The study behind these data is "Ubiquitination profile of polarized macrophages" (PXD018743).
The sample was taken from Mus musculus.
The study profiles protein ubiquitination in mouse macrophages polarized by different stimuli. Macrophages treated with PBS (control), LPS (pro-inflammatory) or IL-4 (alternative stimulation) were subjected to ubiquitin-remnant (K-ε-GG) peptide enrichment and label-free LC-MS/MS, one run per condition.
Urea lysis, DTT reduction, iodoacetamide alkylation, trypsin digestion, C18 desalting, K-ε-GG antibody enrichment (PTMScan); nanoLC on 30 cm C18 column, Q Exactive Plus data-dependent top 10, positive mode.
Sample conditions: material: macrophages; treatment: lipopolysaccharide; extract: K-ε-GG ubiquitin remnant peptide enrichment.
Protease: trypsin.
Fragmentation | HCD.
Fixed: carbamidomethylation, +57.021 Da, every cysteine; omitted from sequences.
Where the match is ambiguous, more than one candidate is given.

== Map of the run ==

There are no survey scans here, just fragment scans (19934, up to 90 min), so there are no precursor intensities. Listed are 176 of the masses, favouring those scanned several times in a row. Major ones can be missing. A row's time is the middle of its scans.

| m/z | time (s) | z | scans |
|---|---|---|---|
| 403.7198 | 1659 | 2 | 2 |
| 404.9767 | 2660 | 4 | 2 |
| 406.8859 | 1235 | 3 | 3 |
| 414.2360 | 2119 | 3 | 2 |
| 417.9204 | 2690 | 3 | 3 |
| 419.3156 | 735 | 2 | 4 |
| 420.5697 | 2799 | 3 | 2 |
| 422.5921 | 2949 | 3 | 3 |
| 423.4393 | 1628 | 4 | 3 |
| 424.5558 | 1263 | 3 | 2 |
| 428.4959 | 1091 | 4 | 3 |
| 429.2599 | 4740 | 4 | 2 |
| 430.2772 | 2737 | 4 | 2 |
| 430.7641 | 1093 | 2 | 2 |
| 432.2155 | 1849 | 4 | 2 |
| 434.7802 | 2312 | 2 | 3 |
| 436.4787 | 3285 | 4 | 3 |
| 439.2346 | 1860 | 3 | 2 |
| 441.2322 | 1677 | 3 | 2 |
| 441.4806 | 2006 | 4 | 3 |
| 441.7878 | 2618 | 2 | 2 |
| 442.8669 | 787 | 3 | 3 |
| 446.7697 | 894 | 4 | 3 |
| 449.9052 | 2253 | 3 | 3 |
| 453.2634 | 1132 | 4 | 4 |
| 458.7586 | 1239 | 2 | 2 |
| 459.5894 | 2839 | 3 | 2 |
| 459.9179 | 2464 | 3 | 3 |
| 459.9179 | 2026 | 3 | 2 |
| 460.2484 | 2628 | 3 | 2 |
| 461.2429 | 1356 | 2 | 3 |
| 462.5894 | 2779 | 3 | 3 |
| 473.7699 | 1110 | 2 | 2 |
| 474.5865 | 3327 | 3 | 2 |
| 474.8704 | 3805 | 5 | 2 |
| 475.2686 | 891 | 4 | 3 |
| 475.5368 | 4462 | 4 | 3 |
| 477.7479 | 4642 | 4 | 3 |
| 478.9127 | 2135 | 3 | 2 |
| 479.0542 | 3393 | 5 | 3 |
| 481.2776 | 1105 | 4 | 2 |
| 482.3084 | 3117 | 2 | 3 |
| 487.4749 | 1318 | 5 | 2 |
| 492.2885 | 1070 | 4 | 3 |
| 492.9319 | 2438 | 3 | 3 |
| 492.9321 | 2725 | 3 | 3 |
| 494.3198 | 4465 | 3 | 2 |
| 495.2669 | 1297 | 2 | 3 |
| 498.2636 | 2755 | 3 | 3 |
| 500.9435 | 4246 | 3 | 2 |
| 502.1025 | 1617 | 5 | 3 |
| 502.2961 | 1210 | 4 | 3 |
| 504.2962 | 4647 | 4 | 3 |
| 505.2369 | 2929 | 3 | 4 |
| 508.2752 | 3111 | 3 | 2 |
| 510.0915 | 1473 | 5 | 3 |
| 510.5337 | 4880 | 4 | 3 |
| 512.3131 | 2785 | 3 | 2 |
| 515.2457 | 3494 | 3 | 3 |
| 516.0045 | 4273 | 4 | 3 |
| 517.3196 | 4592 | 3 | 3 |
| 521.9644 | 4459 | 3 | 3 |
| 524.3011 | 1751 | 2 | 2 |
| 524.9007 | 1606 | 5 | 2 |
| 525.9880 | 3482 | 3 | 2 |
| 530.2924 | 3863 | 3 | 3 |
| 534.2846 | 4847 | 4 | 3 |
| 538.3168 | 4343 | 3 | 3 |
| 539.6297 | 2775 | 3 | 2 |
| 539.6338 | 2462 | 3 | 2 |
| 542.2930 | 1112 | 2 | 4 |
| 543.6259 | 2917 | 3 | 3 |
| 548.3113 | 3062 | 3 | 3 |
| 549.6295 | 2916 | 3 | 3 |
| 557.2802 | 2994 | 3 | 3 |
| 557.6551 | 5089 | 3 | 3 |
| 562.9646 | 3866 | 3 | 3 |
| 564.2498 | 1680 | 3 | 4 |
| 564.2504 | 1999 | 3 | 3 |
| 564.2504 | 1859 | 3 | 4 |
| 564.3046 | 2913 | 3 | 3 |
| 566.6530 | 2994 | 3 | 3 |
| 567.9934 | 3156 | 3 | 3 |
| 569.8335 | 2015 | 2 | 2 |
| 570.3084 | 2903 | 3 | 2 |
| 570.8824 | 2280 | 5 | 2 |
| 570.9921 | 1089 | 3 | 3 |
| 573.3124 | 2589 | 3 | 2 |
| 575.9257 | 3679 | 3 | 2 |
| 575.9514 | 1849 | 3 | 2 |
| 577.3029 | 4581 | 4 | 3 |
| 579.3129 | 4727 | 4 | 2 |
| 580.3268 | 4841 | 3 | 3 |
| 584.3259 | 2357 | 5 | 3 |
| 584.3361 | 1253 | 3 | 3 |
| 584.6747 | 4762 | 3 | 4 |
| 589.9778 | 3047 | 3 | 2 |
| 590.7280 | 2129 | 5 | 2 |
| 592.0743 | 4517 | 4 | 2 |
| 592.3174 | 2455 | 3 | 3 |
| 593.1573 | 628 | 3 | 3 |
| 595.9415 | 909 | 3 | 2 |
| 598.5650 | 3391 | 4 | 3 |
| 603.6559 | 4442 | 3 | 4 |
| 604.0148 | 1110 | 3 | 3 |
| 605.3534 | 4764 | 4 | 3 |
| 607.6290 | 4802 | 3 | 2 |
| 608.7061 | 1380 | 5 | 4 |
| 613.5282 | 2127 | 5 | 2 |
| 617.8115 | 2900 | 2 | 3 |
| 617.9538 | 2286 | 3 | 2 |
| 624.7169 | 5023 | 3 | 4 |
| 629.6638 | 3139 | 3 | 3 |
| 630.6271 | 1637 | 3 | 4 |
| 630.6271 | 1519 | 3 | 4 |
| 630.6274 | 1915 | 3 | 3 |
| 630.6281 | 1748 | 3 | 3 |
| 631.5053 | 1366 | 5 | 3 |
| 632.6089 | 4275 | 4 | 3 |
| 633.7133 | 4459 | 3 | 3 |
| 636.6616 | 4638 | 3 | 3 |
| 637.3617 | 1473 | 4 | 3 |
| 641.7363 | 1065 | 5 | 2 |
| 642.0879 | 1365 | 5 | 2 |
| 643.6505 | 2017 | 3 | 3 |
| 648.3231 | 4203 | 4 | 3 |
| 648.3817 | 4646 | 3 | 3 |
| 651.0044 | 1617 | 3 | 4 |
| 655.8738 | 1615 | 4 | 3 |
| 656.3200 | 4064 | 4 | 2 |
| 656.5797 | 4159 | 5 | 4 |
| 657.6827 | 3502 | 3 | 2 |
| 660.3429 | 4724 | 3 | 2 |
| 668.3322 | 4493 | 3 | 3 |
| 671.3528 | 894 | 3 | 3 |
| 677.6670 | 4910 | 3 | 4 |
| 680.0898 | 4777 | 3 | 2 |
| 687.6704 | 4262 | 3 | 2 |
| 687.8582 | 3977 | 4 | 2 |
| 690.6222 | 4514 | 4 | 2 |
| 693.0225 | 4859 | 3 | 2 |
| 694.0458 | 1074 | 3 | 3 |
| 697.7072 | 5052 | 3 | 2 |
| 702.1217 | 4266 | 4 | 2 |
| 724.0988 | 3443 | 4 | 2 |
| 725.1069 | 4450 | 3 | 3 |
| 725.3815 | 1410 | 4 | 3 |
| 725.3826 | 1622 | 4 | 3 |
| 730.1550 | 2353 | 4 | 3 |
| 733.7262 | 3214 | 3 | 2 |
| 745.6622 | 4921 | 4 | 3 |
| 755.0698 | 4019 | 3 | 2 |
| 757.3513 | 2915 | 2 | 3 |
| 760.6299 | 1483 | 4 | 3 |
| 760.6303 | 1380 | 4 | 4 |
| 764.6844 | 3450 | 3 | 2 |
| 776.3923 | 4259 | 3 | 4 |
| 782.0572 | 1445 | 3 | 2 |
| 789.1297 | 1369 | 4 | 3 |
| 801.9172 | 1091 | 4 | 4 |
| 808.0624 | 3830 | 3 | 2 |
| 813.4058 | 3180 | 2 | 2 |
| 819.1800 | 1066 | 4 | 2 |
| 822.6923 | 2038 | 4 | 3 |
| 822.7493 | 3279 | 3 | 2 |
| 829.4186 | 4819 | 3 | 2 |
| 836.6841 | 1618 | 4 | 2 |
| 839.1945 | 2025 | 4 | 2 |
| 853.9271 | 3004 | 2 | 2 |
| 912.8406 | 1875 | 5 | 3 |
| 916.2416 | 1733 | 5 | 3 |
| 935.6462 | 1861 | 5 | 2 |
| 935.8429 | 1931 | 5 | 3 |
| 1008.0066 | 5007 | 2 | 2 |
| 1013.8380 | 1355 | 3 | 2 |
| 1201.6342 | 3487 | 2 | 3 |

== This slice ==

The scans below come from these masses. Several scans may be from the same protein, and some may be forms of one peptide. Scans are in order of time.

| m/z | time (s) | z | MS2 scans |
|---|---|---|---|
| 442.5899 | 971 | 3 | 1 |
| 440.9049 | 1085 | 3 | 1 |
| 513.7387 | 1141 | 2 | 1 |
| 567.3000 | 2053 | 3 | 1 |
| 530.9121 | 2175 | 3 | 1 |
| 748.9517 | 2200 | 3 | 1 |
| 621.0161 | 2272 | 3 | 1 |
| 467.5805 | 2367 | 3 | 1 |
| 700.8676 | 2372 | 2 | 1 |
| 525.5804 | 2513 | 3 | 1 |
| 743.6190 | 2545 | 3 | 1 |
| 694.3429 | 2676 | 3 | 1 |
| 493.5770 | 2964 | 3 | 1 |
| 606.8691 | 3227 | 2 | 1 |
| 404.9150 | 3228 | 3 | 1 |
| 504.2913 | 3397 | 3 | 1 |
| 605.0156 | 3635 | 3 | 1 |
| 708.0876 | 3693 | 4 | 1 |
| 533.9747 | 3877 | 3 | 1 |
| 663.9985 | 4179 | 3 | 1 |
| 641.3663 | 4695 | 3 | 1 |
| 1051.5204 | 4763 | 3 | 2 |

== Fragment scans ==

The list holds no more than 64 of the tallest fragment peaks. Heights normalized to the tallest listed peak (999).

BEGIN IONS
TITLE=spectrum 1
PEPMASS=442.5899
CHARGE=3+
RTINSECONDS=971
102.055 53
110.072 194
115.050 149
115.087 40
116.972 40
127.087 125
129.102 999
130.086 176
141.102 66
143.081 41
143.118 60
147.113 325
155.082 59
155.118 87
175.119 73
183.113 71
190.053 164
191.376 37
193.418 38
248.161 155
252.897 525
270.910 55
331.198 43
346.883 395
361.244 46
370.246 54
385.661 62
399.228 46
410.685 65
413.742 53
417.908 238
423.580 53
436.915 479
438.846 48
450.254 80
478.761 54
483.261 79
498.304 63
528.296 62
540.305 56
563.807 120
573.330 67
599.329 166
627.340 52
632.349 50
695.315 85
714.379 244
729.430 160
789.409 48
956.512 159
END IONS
Assigned peaks: 147.113 [y_1], 248.161 [y_2], 361.244 [y_3], 498.304 [y_4], 627.340 [y_5], 714.379 [y_6], 956.512 [y_7], 478.761 [y_7^2], 528.296 [y_8^2], 563.807 [y_9^2], 599.329 [y_10^2], 370.246 [b_4], 483.261 [b_8^2], 129.102 [y_1-H2O], 130.086 [y_1-NH3], 183.113 [b_2-NH3], 127.087 [b_3-H2O^2], 436.915 [parent-NH3^3], 102.055 [imm(E)], 110.072 [imm(H)]
Putative IDs:
1. KAAVK(gg)SEHITK 0.99
From: FERM domain-containing protein 4B (Frmd4b, Q920B0)

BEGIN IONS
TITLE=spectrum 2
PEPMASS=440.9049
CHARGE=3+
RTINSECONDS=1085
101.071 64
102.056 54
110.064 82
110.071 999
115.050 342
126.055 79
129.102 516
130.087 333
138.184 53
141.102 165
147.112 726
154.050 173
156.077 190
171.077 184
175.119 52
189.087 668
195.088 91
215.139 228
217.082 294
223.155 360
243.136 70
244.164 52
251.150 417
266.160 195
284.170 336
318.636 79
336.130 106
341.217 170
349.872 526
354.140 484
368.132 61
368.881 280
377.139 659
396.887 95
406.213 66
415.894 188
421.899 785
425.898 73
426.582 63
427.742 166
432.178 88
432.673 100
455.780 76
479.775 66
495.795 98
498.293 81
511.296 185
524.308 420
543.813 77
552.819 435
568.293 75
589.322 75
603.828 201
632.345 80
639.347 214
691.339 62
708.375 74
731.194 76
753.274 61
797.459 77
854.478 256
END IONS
Assigned peaks: 147.112 [y_1], 284.170 [y_2], 511.296 [y_4], 854.478 [y_6], 427.742 [y_6^2], 552.819 [y_8^2], 368.881 [y_8^3], 217.082 [b_2], 354.140 [b_3], 129.102 [y_1-H2O], 130.087 [y_1-NH3], 266.160 [y_2-H2O], 543.813 [y_8-H2O^2], 336.130 [b_3-H2O], 189.087 [a_2], 102.056 [imm(E)], 110.071 [imm(H)]
Putative IDs:
1. SEHITK(gg)NIHK 0.99
From: FERM domain-containing protein 4B (Frmd4b, Q920B0)

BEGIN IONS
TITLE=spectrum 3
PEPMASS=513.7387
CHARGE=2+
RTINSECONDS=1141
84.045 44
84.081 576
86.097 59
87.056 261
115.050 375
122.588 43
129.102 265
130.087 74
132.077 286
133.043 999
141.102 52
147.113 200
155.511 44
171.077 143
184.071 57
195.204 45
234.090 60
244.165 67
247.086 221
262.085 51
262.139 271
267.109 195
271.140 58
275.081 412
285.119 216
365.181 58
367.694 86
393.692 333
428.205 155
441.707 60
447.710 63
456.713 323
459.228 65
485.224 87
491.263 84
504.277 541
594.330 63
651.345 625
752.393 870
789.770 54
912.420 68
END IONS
Assigned peaks: 147.113 [y_1], 262.139 [y_2], 504.277 [y_3], 651.345 [y_4], 752.393 [y_5], 912.420 [y_6], 456.713 [y_6^2], 485.224 [y_7^2], 115.050 [b_2], 275.081 [b_3], 129.102 [y_1-H2O], 130.087 [y_1-NH3], 367.694 [y_5-H2O^2], 447.710 [y_6-H2O^2], 87.056 [a_2], 247.086 [a_3], 234.090 [internal CT-CO], 262.085 [internal CT], 491.263 [internal TFK(gg)], 84.081 [imm(K-NH3)], 133.043 [imm(C(cam))]
Putative IDs:
1. GGCTFK(gg)DK 0.99
From: E3 ubiquitin-protein ligase RNF149 (Rnf149, Q3U2C5)

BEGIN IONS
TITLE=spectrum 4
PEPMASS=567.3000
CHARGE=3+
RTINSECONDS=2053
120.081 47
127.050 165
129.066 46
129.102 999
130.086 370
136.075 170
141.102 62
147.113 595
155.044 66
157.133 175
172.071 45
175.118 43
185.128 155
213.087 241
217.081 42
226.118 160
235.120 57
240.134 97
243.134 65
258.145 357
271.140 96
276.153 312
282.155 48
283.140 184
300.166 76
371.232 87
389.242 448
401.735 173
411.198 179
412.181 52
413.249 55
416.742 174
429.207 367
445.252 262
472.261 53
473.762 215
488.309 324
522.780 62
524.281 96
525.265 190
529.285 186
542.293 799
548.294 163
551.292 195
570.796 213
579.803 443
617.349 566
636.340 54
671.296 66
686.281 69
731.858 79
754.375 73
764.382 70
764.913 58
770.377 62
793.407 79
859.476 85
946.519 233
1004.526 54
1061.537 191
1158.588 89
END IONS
Assigned peaks: 147.113 [y_1], 276.153 [y_2], 389.242 [y_3], 488.309 [y_4], 617.349 [y_5], 859.476 [y_6], 946.519 [y_7], 473.762 [y_7^2], 1061.537 [y_8], 1158.588 [y_9], 579.803 [y_9^2], 636.340 [y_10^2], 764.913 [y_12^2], 548.294 [y_13^3], 172.071 [b_2], 300.166 [b_3], 429.207 [b_4], 542.293 [b_5], 754.375 [b_7], 129.102 [y_1-H2O], 130.086 [y_1-NH3], 258.145 [y_2-H2O], 371.232 [y_3-H2O], 570.796 [y_9-H2O^2], 155.044 [b_2-NH3], 282.155 [b_3-H2O], 283.140 [b_3-NH3], 411.198 [b_4-H2O], 412.181 [b_4-NH3], 524.281 [b_5-H2O], 525.265 [b_5-NH3], 213.087 [internal PD], 243.134 [internal EL], 671.296 [internal PDSK(gg)E]
Putative IDs:
1. GNKELPDSK(gg)EVLEK 0.99
From: Prostaglandin G/H synthase 2 (Ptgs2, Q05769)

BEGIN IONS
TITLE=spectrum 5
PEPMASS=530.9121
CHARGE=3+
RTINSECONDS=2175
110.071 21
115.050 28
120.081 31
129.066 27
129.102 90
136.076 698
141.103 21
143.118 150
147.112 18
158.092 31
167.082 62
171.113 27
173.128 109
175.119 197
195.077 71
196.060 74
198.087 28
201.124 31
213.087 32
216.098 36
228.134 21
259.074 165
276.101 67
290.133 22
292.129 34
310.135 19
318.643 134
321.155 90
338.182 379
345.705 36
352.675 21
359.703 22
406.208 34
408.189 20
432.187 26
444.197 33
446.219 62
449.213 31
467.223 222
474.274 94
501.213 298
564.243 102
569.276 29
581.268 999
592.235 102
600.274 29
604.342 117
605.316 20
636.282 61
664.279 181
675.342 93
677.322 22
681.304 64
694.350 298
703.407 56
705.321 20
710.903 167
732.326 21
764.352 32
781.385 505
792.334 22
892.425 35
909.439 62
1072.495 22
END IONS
Assigned peaks: 175.119 [y_1], 338.182 [y_2], 467.223 [y_3], 581.268 [y_4], 694.350 [y_5], 781.385 [y_6], 909.439 [y_7], 1072.495 [y_8], 158.092 [y_1-NH3], 321.155 [y_2-NH3], 449.213 [y_3-H2O], 564.243 [y_4-NH3], 677.322 [y_5-NH3], 764.352 [y_6-NH3], 446.219 [y_7-H2O^2], 213.087 [b_2-CH4SO], 259.074 [b_2-H2O], 501.213 [b_3-H2O], 664.279 [b_4-H2O], 792.334 [b_5-H2O], 173.128 [internal SL-CO], 198.087 [internal QS-H2O], 201.124 [internal SL], 216.098 [internal QS], 228.134 [internal LN], 292.129 [internal YQ], 406.208 [internal K(gg)Y], 681.304 [internal M(ox)K(gg)YQ], 136.076 [imm(Y)]
Putative IDs:
1. EM(ox)K(gg)YQSLNEYR 0.99
From: Prostaglandin G/H synthase 2 (Ptgs2, Q05769)

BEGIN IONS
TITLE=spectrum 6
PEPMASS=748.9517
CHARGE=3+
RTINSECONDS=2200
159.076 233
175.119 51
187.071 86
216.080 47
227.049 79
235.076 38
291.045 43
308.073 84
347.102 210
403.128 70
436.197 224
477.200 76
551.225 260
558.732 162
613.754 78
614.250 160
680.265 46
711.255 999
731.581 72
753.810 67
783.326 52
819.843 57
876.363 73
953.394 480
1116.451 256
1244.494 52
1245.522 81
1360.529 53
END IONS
Assigned peaks: 175.119 [y_1], 436.197 [y_3], 551.225 [y_4], 711.255 [y_5], 953.394 [y_6], 477.200 [y_6^2], 1116.451 [y_7], 558.732 [y_7^2], 753.810 [y_10^2], 876.363 [y_13^2], 187.071 [b_2], 347.102 [b_3], 613.754 [y_8-H2O^2], 614.250 [y_8-NH3^2], 159.076 [a_2], 235.076 [internal M(ox)S], 308.073 [internal CM(ox)]
Putative IDs:
1. GECM(ox)STGFDQYK(gg)CDCTR 0.99
From: Prostaglandin G/H synthase 2 (Ptgs2, Q05769)

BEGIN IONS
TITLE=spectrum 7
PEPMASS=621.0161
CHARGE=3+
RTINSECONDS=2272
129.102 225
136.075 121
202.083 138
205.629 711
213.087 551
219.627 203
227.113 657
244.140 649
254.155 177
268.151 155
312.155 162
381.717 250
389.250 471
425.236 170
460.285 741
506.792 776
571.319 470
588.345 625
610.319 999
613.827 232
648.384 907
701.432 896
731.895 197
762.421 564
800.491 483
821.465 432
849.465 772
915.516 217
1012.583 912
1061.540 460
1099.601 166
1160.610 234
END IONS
Assigned peaks: 389.250 [y_2], 460.285 [y_3], 588.345 [y_4], 701.432 [y_5], 800.491 [y_6], 915.516 [y_7], 1012.583 [y_8], 506.792 [y_8^2], 1099.601 [y_9], 244.140 [b_2], 219.627 [b_4^2], 268.151 [b_5^2], 648.384 [b_6], 762.421 [b_7], 381.717 [b_7^2], 849.465 [b_8], 425.236 [b_8^2], 1061.540 [b_10], 1160.610 [b_11], 129.102 [y_1-H2O], 571.319 [y_4-NH3], 227.113 [b_2-NH3], 821.465 [a_8], 202.083 [internal NS], 213.087 [internal PD], 312.155 [internal PDV]
Putative IDs:
1. SRPPPINSPDVLQAK(gg)K 0.99
From: Protein mono-ADP-ribosyltransferase PARP3 (Parp3, Q3ULW8)

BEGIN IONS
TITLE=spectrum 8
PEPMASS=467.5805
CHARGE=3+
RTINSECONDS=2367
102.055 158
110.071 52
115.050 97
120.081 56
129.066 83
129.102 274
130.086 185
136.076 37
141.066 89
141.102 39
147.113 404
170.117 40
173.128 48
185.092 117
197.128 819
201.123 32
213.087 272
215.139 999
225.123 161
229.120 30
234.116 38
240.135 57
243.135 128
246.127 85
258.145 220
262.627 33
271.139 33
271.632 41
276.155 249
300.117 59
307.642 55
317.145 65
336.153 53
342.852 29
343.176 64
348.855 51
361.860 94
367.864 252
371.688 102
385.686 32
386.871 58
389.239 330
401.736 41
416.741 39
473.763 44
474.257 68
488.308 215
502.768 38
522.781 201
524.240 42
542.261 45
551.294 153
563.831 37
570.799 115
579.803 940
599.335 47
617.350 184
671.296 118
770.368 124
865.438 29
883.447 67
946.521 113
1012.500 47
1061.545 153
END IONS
Compared with scan 4, this peptide measures about 299.16 Da lighter. Recurring here: that scan's y_2, y_3, y_4, y_5, y_7, y_7^2, y_8 and y_9^2. Shifted by that mass: scan 4's b_5 to 243.135 (b_2 here).
Assigned peaks: 147.113 [y_1], 276.155 [y_2], 389.239 [y_3], 488.308 [y_4], 617.350 [y_5], 946.521 [y_7], 473.763 [y_7^2], 1061.545 [y_8], 579.803 [y_9^2], 386.871 [y_9^3], 243.135 [b_2], 1012.500 [b_8], 129.102 [y_1-H2O], 130.086 [y_1-NH3], 258.145 [y_2-H2O], 599.335 [y_5-H2O], 570.799 [y_9-H2O^2], 225.123 [b_2-H2O], 524.240 [b_5-H2O], 102.055 [a_1], 215.139 [a_2], 185.092 [internal PD-CO], 201.123 [internal EV-CO], 213.087 [internal PD], 229.120 [internal EV], 300.117 [internal PDS], 671.296 [internal PDSK(gg)E], 770.368 [internal PDSK(gg)EV]
Putative IDs:
1. ELPDSK(gg)EVLEK 0.99
From: Prostaglandin G/H synthase 2 (Ptgs2, Q05769)

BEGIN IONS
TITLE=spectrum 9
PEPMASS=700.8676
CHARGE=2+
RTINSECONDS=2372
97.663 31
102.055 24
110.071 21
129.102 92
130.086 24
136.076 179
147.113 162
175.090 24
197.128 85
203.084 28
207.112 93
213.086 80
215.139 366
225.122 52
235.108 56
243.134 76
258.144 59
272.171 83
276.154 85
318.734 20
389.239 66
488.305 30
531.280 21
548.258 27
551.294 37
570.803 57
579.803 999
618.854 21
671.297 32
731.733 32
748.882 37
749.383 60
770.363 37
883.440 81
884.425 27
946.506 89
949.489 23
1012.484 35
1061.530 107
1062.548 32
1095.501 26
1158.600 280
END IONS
Same neutral mass as scan 8, in a different charge state and at about the same time. Shared peaks include that scan's b_8, y_1, y_2, y_3, y_4, y_7, y_8 and y_9^2.
Assigned peaks: 147.113 [y_1], 276.154 [y_2], 389.239 [y_3], 488.305 [y_4], 946.506 [y_7], 1061.530 [y_8], 531.280 [y_8^2], 1158.600 [y_9], 579.803 [y_9^2], 243.134 [b_2], 1012.484 [b_8], 129.102 [y_1-H2O], 130.086 [y_1-NH3], 258.144 [y_2-H2O], 570.803 [y_9-H2O^2], 225.122 [b_2-H2O], 102.055 [a_1], 215.139 [a_2], 213.086 [internal PD], 671.297 [internal PDSK(gg)E], 770.363 [internal PDSK(gg)EV]
Putative IDs:
1. ELPDSK(gg)EVLEK 0.99
From: Prostaglandin G/H synthase 2 (Ptgs2, Q05769)

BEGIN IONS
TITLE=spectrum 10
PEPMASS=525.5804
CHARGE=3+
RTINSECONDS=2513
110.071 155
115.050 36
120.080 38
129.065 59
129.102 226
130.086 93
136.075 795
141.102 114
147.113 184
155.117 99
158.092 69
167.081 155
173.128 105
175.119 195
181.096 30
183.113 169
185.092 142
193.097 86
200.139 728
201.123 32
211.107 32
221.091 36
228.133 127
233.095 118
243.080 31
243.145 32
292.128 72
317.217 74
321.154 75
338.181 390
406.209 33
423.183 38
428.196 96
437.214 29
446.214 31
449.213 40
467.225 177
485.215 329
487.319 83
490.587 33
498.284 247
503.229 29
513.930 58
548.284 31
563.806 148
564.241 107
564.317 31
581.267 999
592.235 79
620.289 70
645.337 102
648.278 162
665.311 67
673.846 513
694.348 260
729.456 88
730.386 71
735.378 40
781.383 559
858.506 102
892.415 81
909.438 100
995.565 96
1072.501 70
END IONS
Compared with scan 5, this peptide measures about 16.00 Da lighter. Shared peaks include that scan's y_1, y_2, y_3, y_4, y_5, y_6, y_7 and y_8.
Assigned peaks: 175.119 [y_1], 338.181 [y_2], 467.225 [y_3], 581.267 [y_4], 694.348 [y_5], 781.383 [y_6], 909.438 [y_7], 1072.501 [y_8], 503.229 [b_3], 158.092 [y_1-NH3], 321.154 [y_2-NH3], 449.213 [y_3-H2O], 564.241 [y_4-NH3], 892.415 [y_7-NH3], 243.080 [b_2-H2O], 485.215 [b_3-H2O], 648.278 [b_4-H2O], 233.095 [a_2], 173.128 [internal SL-CO], 183.113 [internal SL-H2O], 200.139 [internal LN-CO], 201.123 [internal SL], 228.133 [internal LN], 292.128 [internal YQ], 406.209 [internal K(gg)Y], 665.311 [internal MK(gg)YQ], 136.075 [imm(Y)]
Putative IDs:
1. EMK(gg)YQSLNEYR 0.99
From: Prostaglandin G/H synthase 2 (Ptgs2, Q05769)

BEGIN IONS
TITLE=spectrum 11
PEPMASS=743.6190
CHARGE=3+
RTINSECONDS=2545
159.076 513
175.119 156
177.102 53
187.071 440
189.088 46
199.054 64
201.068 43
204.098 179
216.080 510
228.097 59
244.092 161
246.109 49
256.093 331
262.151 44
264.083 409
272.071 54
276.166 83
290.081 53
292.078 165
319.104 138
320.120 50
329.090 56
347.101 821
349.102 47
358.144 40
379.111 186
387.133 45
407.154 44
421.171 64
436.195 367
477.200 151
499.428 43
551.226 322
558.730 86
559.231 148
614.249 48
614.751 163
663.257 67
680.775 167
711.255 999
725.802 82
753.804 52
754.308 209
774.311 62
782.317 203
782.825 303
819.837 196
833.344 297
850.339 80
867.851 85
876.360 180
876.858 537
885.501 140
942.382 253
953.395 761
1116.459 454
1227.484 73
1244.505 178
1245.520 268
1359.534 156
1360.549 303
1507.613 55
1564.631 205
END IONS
Relative to scan 6, this peptide measures about 16.00 Da lighter. The peaks in common include that scan's y_4, y_5, y_6, y_6^2, y_7, y_7^2, y_10^2 and y_13^2.
Assigned peaks: 175.119 [y_1], 276.166 [y_2], 436.195 [y_3], 551.226 [y_4], 711.255 [y_5], 953.395 [y_6], 477.200 [y_6^2], 1116.459 [y_7], 558.730 [y_7^2], 1244.505 [y_8], 1359.534 [y_9], 753.804 [y_10^2], 782.317 [y_11^2], 876.360 [y_13^2], 187.071 [b_2], 347.101 [b_3], 1227.484 [y_8-NH3], 614.249 [y_8-NH3^2], 867.851 [y_13-NH3^2], 329.090 [b_3-H2O], 159.076 [a_2], 319.104 [a_3], 189.088 [internal ST], 228.097 [internal STG-H2O], 244.092 [internal DQ], 246.109 [internal STG], 264.083 [internal CM-CO], 272.071 [internal EC-H2O], 290.081 [internal EC], 292.078 [internal CM], 379.111 [internal CMS], 407.154 [internal DQY], 421.171 [internal TGFD], 782.825 [y_11^2 M+1]
Putative IDs:
1. GECMSTGFDQYK(gg)CDCTR 0.99
From: Prostaglandin G/H synthase 2 (Ptgs2, Q05769)

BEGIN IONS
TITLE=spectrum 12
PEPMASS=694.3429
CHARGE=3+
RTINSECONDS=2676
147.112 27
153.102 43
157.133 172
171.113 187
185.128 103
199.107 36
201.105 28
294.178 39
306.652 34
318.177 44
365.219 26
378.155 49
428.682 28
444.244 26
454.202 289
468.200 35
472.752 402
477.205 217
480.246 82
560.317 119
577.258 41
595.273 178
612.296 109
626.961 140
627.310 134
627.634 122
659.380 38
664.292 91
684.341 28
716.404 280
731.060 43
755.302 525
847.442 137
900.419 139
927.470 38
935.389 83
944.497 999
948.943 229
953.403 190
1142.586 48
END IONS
Assigned peaks: 147.112 [y_1], 318.177 [y_3], 560.317 [y_4], 659.380 [y_5], 716.404 [y_6], 847.442 [y_7], 944.497 [y_8], 472.752 [y_8^2], 1142.586 [y_10], 900.419 [y_16^2], 948.943 [y_17^2], 185.128 [b_2], 927.470 [y_8-NH3], 157.133 [a_2], 171.113 [internal VA], 199.107 [internal PT], 294.178 [internal PPV], 365.219 [internal PPVA], 480.246 [internal PPVAD], 595.273 [internal PPVADD]
Putative IDs:
1. ALPPVADDCPTPMGVK(gg)GNK 0.99
From: Prostaglandin G/H synthase 2 (Ptgs2, Q05769)

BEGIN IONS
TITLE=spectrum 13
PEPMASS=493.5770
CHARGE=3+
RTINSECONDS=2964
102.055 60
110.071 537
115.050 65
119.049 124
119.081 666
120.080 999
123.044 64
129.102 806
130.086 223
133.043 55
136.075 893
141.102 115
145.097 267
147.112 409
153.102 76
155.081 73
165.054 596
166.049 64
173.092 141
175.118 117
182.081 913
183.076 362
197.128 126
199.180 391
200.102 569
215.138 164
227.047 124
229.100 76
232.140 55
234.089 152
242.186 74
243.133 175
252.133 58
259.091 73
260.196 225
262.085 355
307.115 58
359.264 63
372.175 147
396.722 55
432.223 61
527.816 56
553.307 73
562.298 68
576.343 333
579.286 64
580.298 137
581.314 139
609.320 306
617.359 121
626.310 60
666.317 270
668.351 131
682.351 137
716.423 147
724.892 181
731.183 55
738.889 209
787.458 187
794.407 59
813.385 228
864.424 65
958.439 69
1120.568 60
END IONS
Assigned peaks: 147.112 [y_1], 260.196 [y_2], 359.264 [y_3], 609.320 [y_9^2], 262.085 [b_2], 129.102 [y_1-H2O], 130.086 [y_1-NH3], 242.186 [y_2-H2O], 234.089 [a_2], 133.043 [imm(C(cam))]
Putative IDs:
1. TCPMCK(gg)LDVIK 0.90
From: E3 ubiquitin-protein ligase RNF149 (Rnf149, Q3U2C5)

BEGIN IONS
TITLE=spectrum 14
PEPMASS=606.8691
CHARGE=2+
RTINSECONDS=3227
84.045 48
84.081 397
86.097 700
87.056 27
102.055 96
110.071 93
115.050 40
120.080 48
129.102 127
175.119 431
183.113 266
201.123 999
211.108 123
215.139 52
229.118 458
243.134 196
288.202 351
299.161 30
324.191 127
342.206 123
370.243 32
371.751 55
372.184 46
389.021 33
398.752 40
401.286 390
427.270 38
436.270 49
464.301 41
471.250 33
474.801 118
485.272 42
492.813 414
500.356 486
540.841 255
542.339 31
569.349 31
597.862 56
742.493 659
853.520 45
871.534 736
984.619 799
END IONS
Assigned peaks: 175.119 [y_1], 288.202 [y_2], 401.286 [y_3], 500.356 [y_4], 742.493 [y_5], 371.751 [y_5^2], 871.534 [y_6], 436.270 [y_6^2], 984.619 [y_7], 492.813 [y_7^2], 229.118 [b_2], 342.206 [b_3], 471.250 [b_4], 853.520 [y_6-H2O], 427.270 [y_6-H2O^2], 211.108 [b_2-H2O], 324.191 [b_3-H2O], 102.055 [a_1], 201.123 [a_2], 597.862 [parent-H2O^2], 215.139 [internal LE-CO], 243.134 [internal LE], 372.184 [internal EK(gg)], 485.272 [internal LEK(gg)], 84.045 [imm(E-H2O)], 86.097 [imm(L/I)]
Putative IDs:
1. EVLEK(gg)VLLR 0.99
From: Prostaglandin G/H synthase 2 (Ptgs2, Q05769)

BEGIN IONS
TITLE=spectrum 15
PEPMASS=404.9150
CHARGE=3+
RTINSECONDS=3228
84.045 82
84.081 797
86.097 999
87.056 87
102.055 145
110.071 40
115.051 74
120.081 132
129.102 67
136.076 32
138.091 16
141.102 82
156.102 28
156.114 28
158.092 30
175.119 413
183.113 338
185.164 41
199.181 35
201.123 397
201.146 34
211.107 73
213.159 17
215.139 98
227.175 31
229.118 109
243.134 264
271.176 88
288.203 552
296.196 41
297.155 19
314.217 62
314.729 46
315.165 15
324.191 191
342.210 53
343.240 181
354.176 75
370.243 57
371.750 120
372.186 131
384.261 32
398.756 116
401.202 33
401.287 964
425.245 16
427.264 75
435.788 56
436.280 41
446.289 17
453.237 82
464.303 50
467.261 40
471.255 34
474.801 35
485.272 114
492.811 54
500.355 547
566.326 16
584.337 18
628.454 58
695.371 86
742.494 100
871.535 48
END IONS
Same neutral mass as scan 14, at another charge and at about the same time. The peaks in common include that scan's y_1, y_2, y_3, y_4, y_5, y_5^2, y_6 and y_7^2.
Assigned peaks: 175.119 [y_1], 288.203 [y_2], 401.287 [y_3], 201.146 [y_3^2], 500.355 [y_4], 742.494 [y_5], 371.750 [y_5^2], 871.535 [y_6], 492.811 [y_7^2], 229.118 [b_2], 158.092 [y_1-NH3], 271.176 [y_2-NH3], 384.261 [y_3-NH3], 427.264 [y_6-H2O^2], 211.107 [b_2-H2O], 324.191 [b_3-H2O], 453.237 [b_4-H2O], 695.371 [b_5-H2O], 102.055 [a_1], 201.123 [a_2], 185.164 [internal VL-CO], 199.181 [internal LL-CO], 213.159 [internal VL], 215.139 [internal LE-CO], 227.175 [internal LL], 243.134 [internal LE], 354.176 [internal EK(gg)-H2O], 372.186 [internal EK(gg)], 467.261 [internal LEK(gg)-H2O], 471.255 [internal EK(gg)V], 485.272 [internal LEK(gg)], 584.337 [internal VLEK(gg)], 84.045 [imm(E-H2O)], 86.097 [imm(L/I)]
Putative IDs:
1. EVLEK(gg)VLLR 0.99
From: Prostaglandin G/H synthase 2 (Ptgs2, Q05769)

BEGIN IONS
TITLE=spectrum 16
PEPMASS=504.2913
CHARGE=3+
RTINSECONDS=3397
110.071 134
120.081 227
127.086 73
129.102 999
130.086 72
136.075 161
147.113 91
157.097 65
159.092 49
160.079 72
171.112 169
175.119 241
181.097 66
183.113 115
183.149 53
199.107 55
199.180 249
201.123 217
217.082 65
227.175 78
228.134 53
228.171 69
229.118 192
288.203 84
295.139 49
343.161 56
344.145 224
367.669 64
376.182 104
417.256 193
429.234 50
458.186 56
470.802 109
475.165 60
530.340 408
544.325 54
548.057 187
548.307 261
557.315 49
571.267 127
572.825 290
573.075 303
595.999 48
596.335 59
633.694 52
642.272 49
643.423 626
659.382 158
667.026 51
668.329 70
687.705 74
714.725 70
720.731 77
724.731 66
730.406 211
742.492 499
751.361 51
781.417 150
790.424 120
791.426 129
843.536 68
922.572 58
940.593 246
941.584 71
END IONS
Assigned peaks: 175.119 [y_1], 417.256 [y_2], 530.340 [y_3], 643.423 [y_4], 742.492 [y_5], 843.536 [y_6], 940.593 [y_7], 470.802 [y_7^2], 229.118 [b_2], 344.145 [b_3], 571.267 [b_5], 668.329 [b_6], 751.361 [b_7-H2O], 201.123 [a_2], 343.161 [internal DIN], 458.186 [internal DDIN]
Putative IDs:
1. LDDINPTVLIK(gg)R 0.99
From: Prostaglandin G/H synthase 2 (Ptgs2, Q05769)

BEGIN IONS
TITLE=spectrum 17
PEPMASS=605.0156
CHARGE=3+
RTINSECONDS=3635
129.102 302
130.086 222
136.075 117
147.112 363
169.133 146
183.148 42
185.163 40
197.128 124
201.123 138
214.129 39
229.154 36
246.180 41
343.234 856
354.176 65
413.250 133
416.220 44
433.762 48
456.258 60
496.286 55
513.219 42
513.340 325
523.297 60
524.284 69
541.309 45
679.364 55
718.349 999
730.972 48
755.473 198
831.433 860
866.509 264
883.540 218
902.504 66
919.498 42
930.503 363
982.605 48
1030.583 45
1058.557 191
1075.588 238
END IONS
Assigned peaks: 147.112 [y_1], 246.180 [y_2], 343.234 [y_3], 513.340 [y_5], 755.473 [y_6], 883.540 [y_7], 982.605 [y_8], 214.129 [b_2], 456.258 [b_4], 718.349 [b_6], 831.433 [b_7], 416.220 [b_7^2], 930.503 [b_8], 1058.557 [b_9], 679.364 [b_11^2], 129.102 [y_1-H2O], 130.086 [y_1-NH3], 229.154 [y_2-NH3], 866.509 [y_7-NH3], 433.762 [y_7-NH3^2], 902.504 [a_8], 169.133 [internal PV-CO], 197.128 [internal PV], 413.250 [internal K(gg)GI], 541.309 [internal QK(gg)GI]
Putative IDs:
1. GREIFDLVQK(gg)GIPVK 0.99
From: E3 ubiquitin-protein ligase RNF149 (Rnf149, Q3U2C5)

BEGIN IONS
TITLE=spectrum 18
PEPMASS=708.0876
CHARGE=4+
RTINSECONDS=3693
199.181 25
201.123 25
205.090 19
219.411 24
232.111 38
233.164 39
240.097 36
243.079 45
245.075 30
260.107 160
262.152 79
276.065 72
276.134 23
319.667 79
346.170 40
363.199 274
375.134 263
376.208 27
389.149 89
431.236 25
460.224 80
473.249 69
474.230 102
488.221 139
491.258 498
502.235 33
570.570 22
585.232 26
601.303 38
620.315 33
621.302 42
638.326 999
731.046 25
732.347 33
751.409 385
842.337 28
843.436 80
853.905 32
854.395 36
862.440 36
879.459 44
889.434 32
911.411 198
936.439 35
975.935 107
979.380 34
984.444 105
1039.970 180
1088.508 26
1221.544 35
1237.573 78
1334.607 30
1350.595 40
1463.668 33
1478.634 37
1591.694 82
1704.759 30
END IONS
Assigned peaks: 262.152 [y_2], 363.199 [y_3], 491.258 [y_4], 638.326 [y_5], 319.667 [y_5^2], 751.409 [y_6], 376.208 [y_6^2], 879.459 [y_7], 260.107 [b_2], 375.134 [b_3], 488.221 [b_4], 601.303 [b_5], 843.436 [b_6], 732.347 [b_11^2], 853.905 [b_13^2], 911.411 [b_14^2], 975.935 [b_15^2], 1039.970 [b_16^2], 346.170 [y_3-NH3], 473.249 [y_4-H2O], 474.230 [y_4-NH3], 620.315 [y_5-H2O], 621.302 [y_5-NH3], 862.440 [y_7-NH3], 431.236 [y_7-H2O^2], 1478.634 [y_12-NH3], 232.111 [a_2], 460.224 [a_4], 245.075 [internal DE], 276.065 [internal CD], 276.134 [internal FQ], 389.149 [internal CDI], 502.235 [internal CDIL], 585.232 [internal PEWGD]
Putative IDs:
1. VCDILK(gg)QEHPEWGDEQLFQTSR 0.99
From: Prostaglandin G/H synthase 2 (Ptgs2, Q05769)

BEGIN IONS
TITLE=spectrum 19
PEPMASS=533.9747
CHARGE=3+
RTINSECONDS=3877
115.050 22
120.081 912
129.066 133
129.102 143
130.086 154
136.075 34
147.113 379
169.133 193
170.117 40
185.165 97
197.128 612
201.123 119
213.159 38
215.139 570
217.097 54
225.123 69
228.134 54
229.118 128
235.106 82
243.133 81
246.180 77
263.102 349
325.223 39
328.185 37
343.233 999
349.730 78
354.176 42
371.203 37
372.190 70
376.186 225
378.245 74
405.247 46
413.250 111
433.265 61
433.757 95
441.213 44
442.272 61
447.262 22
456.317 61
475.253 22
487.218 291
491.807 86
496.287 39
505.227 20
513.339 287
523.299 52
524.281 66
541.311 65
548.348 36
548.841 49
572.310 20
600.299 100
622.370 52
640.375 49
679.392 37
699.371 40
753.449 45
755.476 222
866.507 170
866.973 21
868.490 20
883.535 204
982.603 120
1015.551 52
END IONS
Against scan 17, the neutral mass is about 213.12 Da lighter. Shared peaks include that scan's y_1, y_2, y_3, y_5, y_6, y_7 and y_8. Moved by the same mass: that scan's b_4 to 243.133 (b_2 here), b_6 to 505.227 (b_4 here).
Assigned peaks: 147.113 [y_1], 246.180 [y_2], 343.233 [y_3], 456.317 [y_4], 513.339 [y_5], 755.476 [y_6], 378.245 [y_6^2], 883.535 [y_7], 442.272 [y_7^2], 982.603 [y_8], 491.807 [y_8^2], 548.348 [y_9^2], 679.392 [y_11^2], 243.133 [b_2], 505.227 [b_4], 129.102 [y_1-H2O], 130.086 [y_1-NH3], 325.223 [y_3-H2O], 866.507 [y_7-NH3], 433.757 [y_7-NH3^2], 225.123 [b_2-H2O], 372.190 [b_3-H2O], 487.218 [b_4-H2O], 600.299 [b_5-H2O], 699.371 [b_6-H2O], 215.139 [a_2], 169.133 [internal PV-CO], 185.165 [internal LV-CO], 197.128 [internal PV], 201.123 [internal DL-CO], 213.159 [internal LV], 228.134 [internal VQ], 229.118 [internal DL], 235.106 [internal FD-CO], 263.102 [internal FD], 328.185 [internal DLV], 371.203 [internal QK(gg)], 376.186 [internal IFD], 413.250 [internal K(gg)GI], 475.253 [internal FDLV], 541.311 [internal QK(gg)GI], 120.081 [imm(F)]
Putative IDs:
1. EIFDLVQK(gg)GIPVK 0.99
From: E3 ubiquitin-protein ligase RNF149 (Rnf149, Q3U2C5)

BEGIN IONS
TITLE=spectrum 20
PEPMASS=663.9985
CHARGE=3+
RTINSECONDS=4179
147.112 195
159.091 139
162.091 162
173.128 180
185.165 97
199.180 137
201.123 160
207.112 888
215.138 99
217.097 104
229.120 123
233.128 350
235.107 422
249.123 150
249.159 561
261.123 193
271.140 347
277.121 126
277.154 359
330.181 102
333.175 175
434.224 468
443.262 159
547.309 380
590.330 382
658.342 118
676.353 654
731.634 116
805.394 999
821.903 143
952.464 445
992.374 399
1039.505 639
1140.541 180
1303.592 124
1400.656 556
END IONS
Assigned peaks: 147.112 [y_1], 333.175 [y_3], 434.224 [y_4], 547.309 [y_5], 676.353 [y_6], 805.394 [y_7], 952.464 [y_8], 1039.505 [y_9], 1140.541 [y_10], 1303.592 [y_11], 1400.656 [y_12], 821.903 [y_13^2], 235.107 [b_2], 590.330 [b_4], 658.342 [y_6-H2O], 217.097 [b_2-H2O], 330.181 [b_3-H2O], 207.112 [a_2], 173.128 [internal SL-CO], 201.123 [internal SL], 215.138 [internal LT], 233.128 [internal PY-CO], 249.123 [internal FE-CO], 261.123 [internal PY], 277.121 [internal FE], 443.262 [internal SLK(gg)]
Putative IDs:
1. FSLK(gg)PYTSFEELTGEK 0.99
From: Prostaglandin G/H synthase 2 (Ptgs2, Q05769)

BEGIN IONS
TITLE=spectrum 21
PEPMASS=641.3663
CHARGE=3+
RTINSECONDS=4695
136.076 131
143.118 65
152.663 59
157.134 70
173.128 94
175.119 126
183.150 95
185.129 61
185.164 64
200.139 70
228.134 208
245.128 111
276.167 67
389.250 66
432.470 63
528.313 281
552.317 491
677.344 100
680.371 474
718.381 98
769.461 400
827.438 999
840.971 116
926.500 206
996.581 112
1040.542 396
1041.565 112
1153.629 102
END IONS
Assigned peaks: 175.119 [y_1], 276.167 [y_2], 389.250 [y_3], 552.317 [y_4], 680.371 [y_5], 827.438 [y_6], 926.500 [y_7], 1040.542 [y_8], 1153.629 [y_9], 840.971 [y_15^2], 528.313 [b_6], 769.461 [b_8], 996.581 [b_10], 157.134 [internal AI-CO], 185.129 [internal AI], 200.139 [internal LN-CO], 228.134 [internal LN], 136.076 [imm(Y)]
Putative IDs:
1. KIGGTAIQLNVFQYLTR 0.99
From: Nucleoporin NUP188 (Nup188, Q6ZQH8)

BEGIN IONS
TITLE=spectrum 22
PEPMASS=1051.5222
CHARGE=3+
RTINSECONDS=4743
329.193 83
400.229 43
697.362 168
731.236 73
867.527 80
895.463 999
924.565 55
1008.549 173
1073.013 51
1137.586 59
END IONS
Assigned peaks: 329.193 [y_3], 400.229 [y_4], 697.362 [y_7], 895.463 [y_9], 1008.549 [y_10], 1137.586 [y_11], 867.527 [b_7], 924.565 [b_8], 1073.013 [b_18^2]
Putative IDs:
1. LDVIK(gg)ALGYWGDPEDTQELPTPEAAPGR 0.90
From: E3 ubiquitin-protein ligase RNF149 (Rnf149, Q3U2C5)

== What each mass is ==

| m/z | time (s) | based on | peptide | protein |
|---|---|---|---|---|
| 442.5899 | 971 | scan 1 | KAAVK(gg)SEHITK | Frmd4b |
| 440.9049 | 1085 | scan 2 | SEHITK(gg)NIHK | Frmd4b |
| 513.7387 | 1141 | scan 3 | GGCTFK(gg)DK | Rnf149 |
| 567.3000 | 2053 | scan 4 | GNKELPDSK(gg)EVLEK | Ptgs2 |
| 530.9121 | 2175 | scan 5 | EM(ox)K(gg)YQSLNEYR | Ptgs2 |
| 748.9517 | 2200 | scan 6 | GECM(ox)STGFDQYK(gg)CDCTR | Ptgs2 |
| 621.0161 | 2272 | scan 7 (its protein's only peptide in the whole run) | SRPPPINSPDVLQAK(gg)K | Parp3 (rests on one peptide) |
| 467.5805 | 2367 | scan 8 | ELPDSK(gg)EVLEK | Ptgs2 |
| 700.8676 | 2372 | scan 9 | ELPDSK(gg)EVLEK | Ptgs2 |
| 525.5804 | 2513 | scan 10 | EMK(gg)YQSLNEYR | Ptgs2 |
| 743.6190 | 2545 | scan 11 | GECMSTGFDQYK(gg)CDCTR | Ptgs2 |
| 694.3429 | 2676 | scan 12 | ALPPVADDCPTPMGVK(gg)GNK | Ptgs2 |
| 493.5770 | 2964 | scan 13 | TCPMCK(gg)LDVIK | Rnf149 |
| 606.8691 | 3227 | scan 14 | EVLEK(gg)VLLR | Ptgs2 |
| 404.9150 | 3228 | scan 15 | EVLEK(gg)VLLR | Ptgs2 |
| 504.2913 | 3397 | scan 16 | LDDINPTVLIK(gg)R | Ptgs2 |
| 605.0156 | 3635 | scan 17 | GREIFDLVQK(gg)GIPVK | Rnf149 |
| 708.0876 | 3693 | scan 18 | VCDILK(gg)QEHPEWGDEQLFQTSR | Ptgs2 |
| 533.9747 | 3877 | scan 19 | EIFDLVQK(gg)GIPVK | Rnf149 |
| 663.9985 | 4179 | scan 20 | FSLK(gg)PYTSFEELTGEK | Ptgs2 |
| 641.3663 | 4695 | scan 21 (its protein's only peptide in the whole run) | KIGGTAIQLNVFQYLTR | Nup188 (rests on one peptide) |
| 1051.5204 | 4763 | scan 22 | LDVIK(gg)ALGYWGDPEDTQELPTPEAAPGR | Rnf149 |

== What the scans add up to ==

- Scans 1 and 2: 2 peptides of FERM domain-containing protein 4B (Frmd4b, Q920B0). These scans cover residues 879-893 of its 1035 residues.
- Scans 3, 13, 17, 19 and 22: 5 peptides of E3 ubiquitin-protein ligase RNF149 (Rnf149, Q3U2C5). These scans cover residues 112-119, 164-178 and 301-334 of its 394 residues.
- Scans 4, 5, 6, 8, 9, 10, 11, 12, 14, 15, 16, 18 and 20: 9 peptides of Prostaglandin G/H synthase 2 (Ptgs2, Q05769). These scans cover residues 30-46, 137-170, 298-319, 443-453, 456-471 and 588-599 of its 604 residues.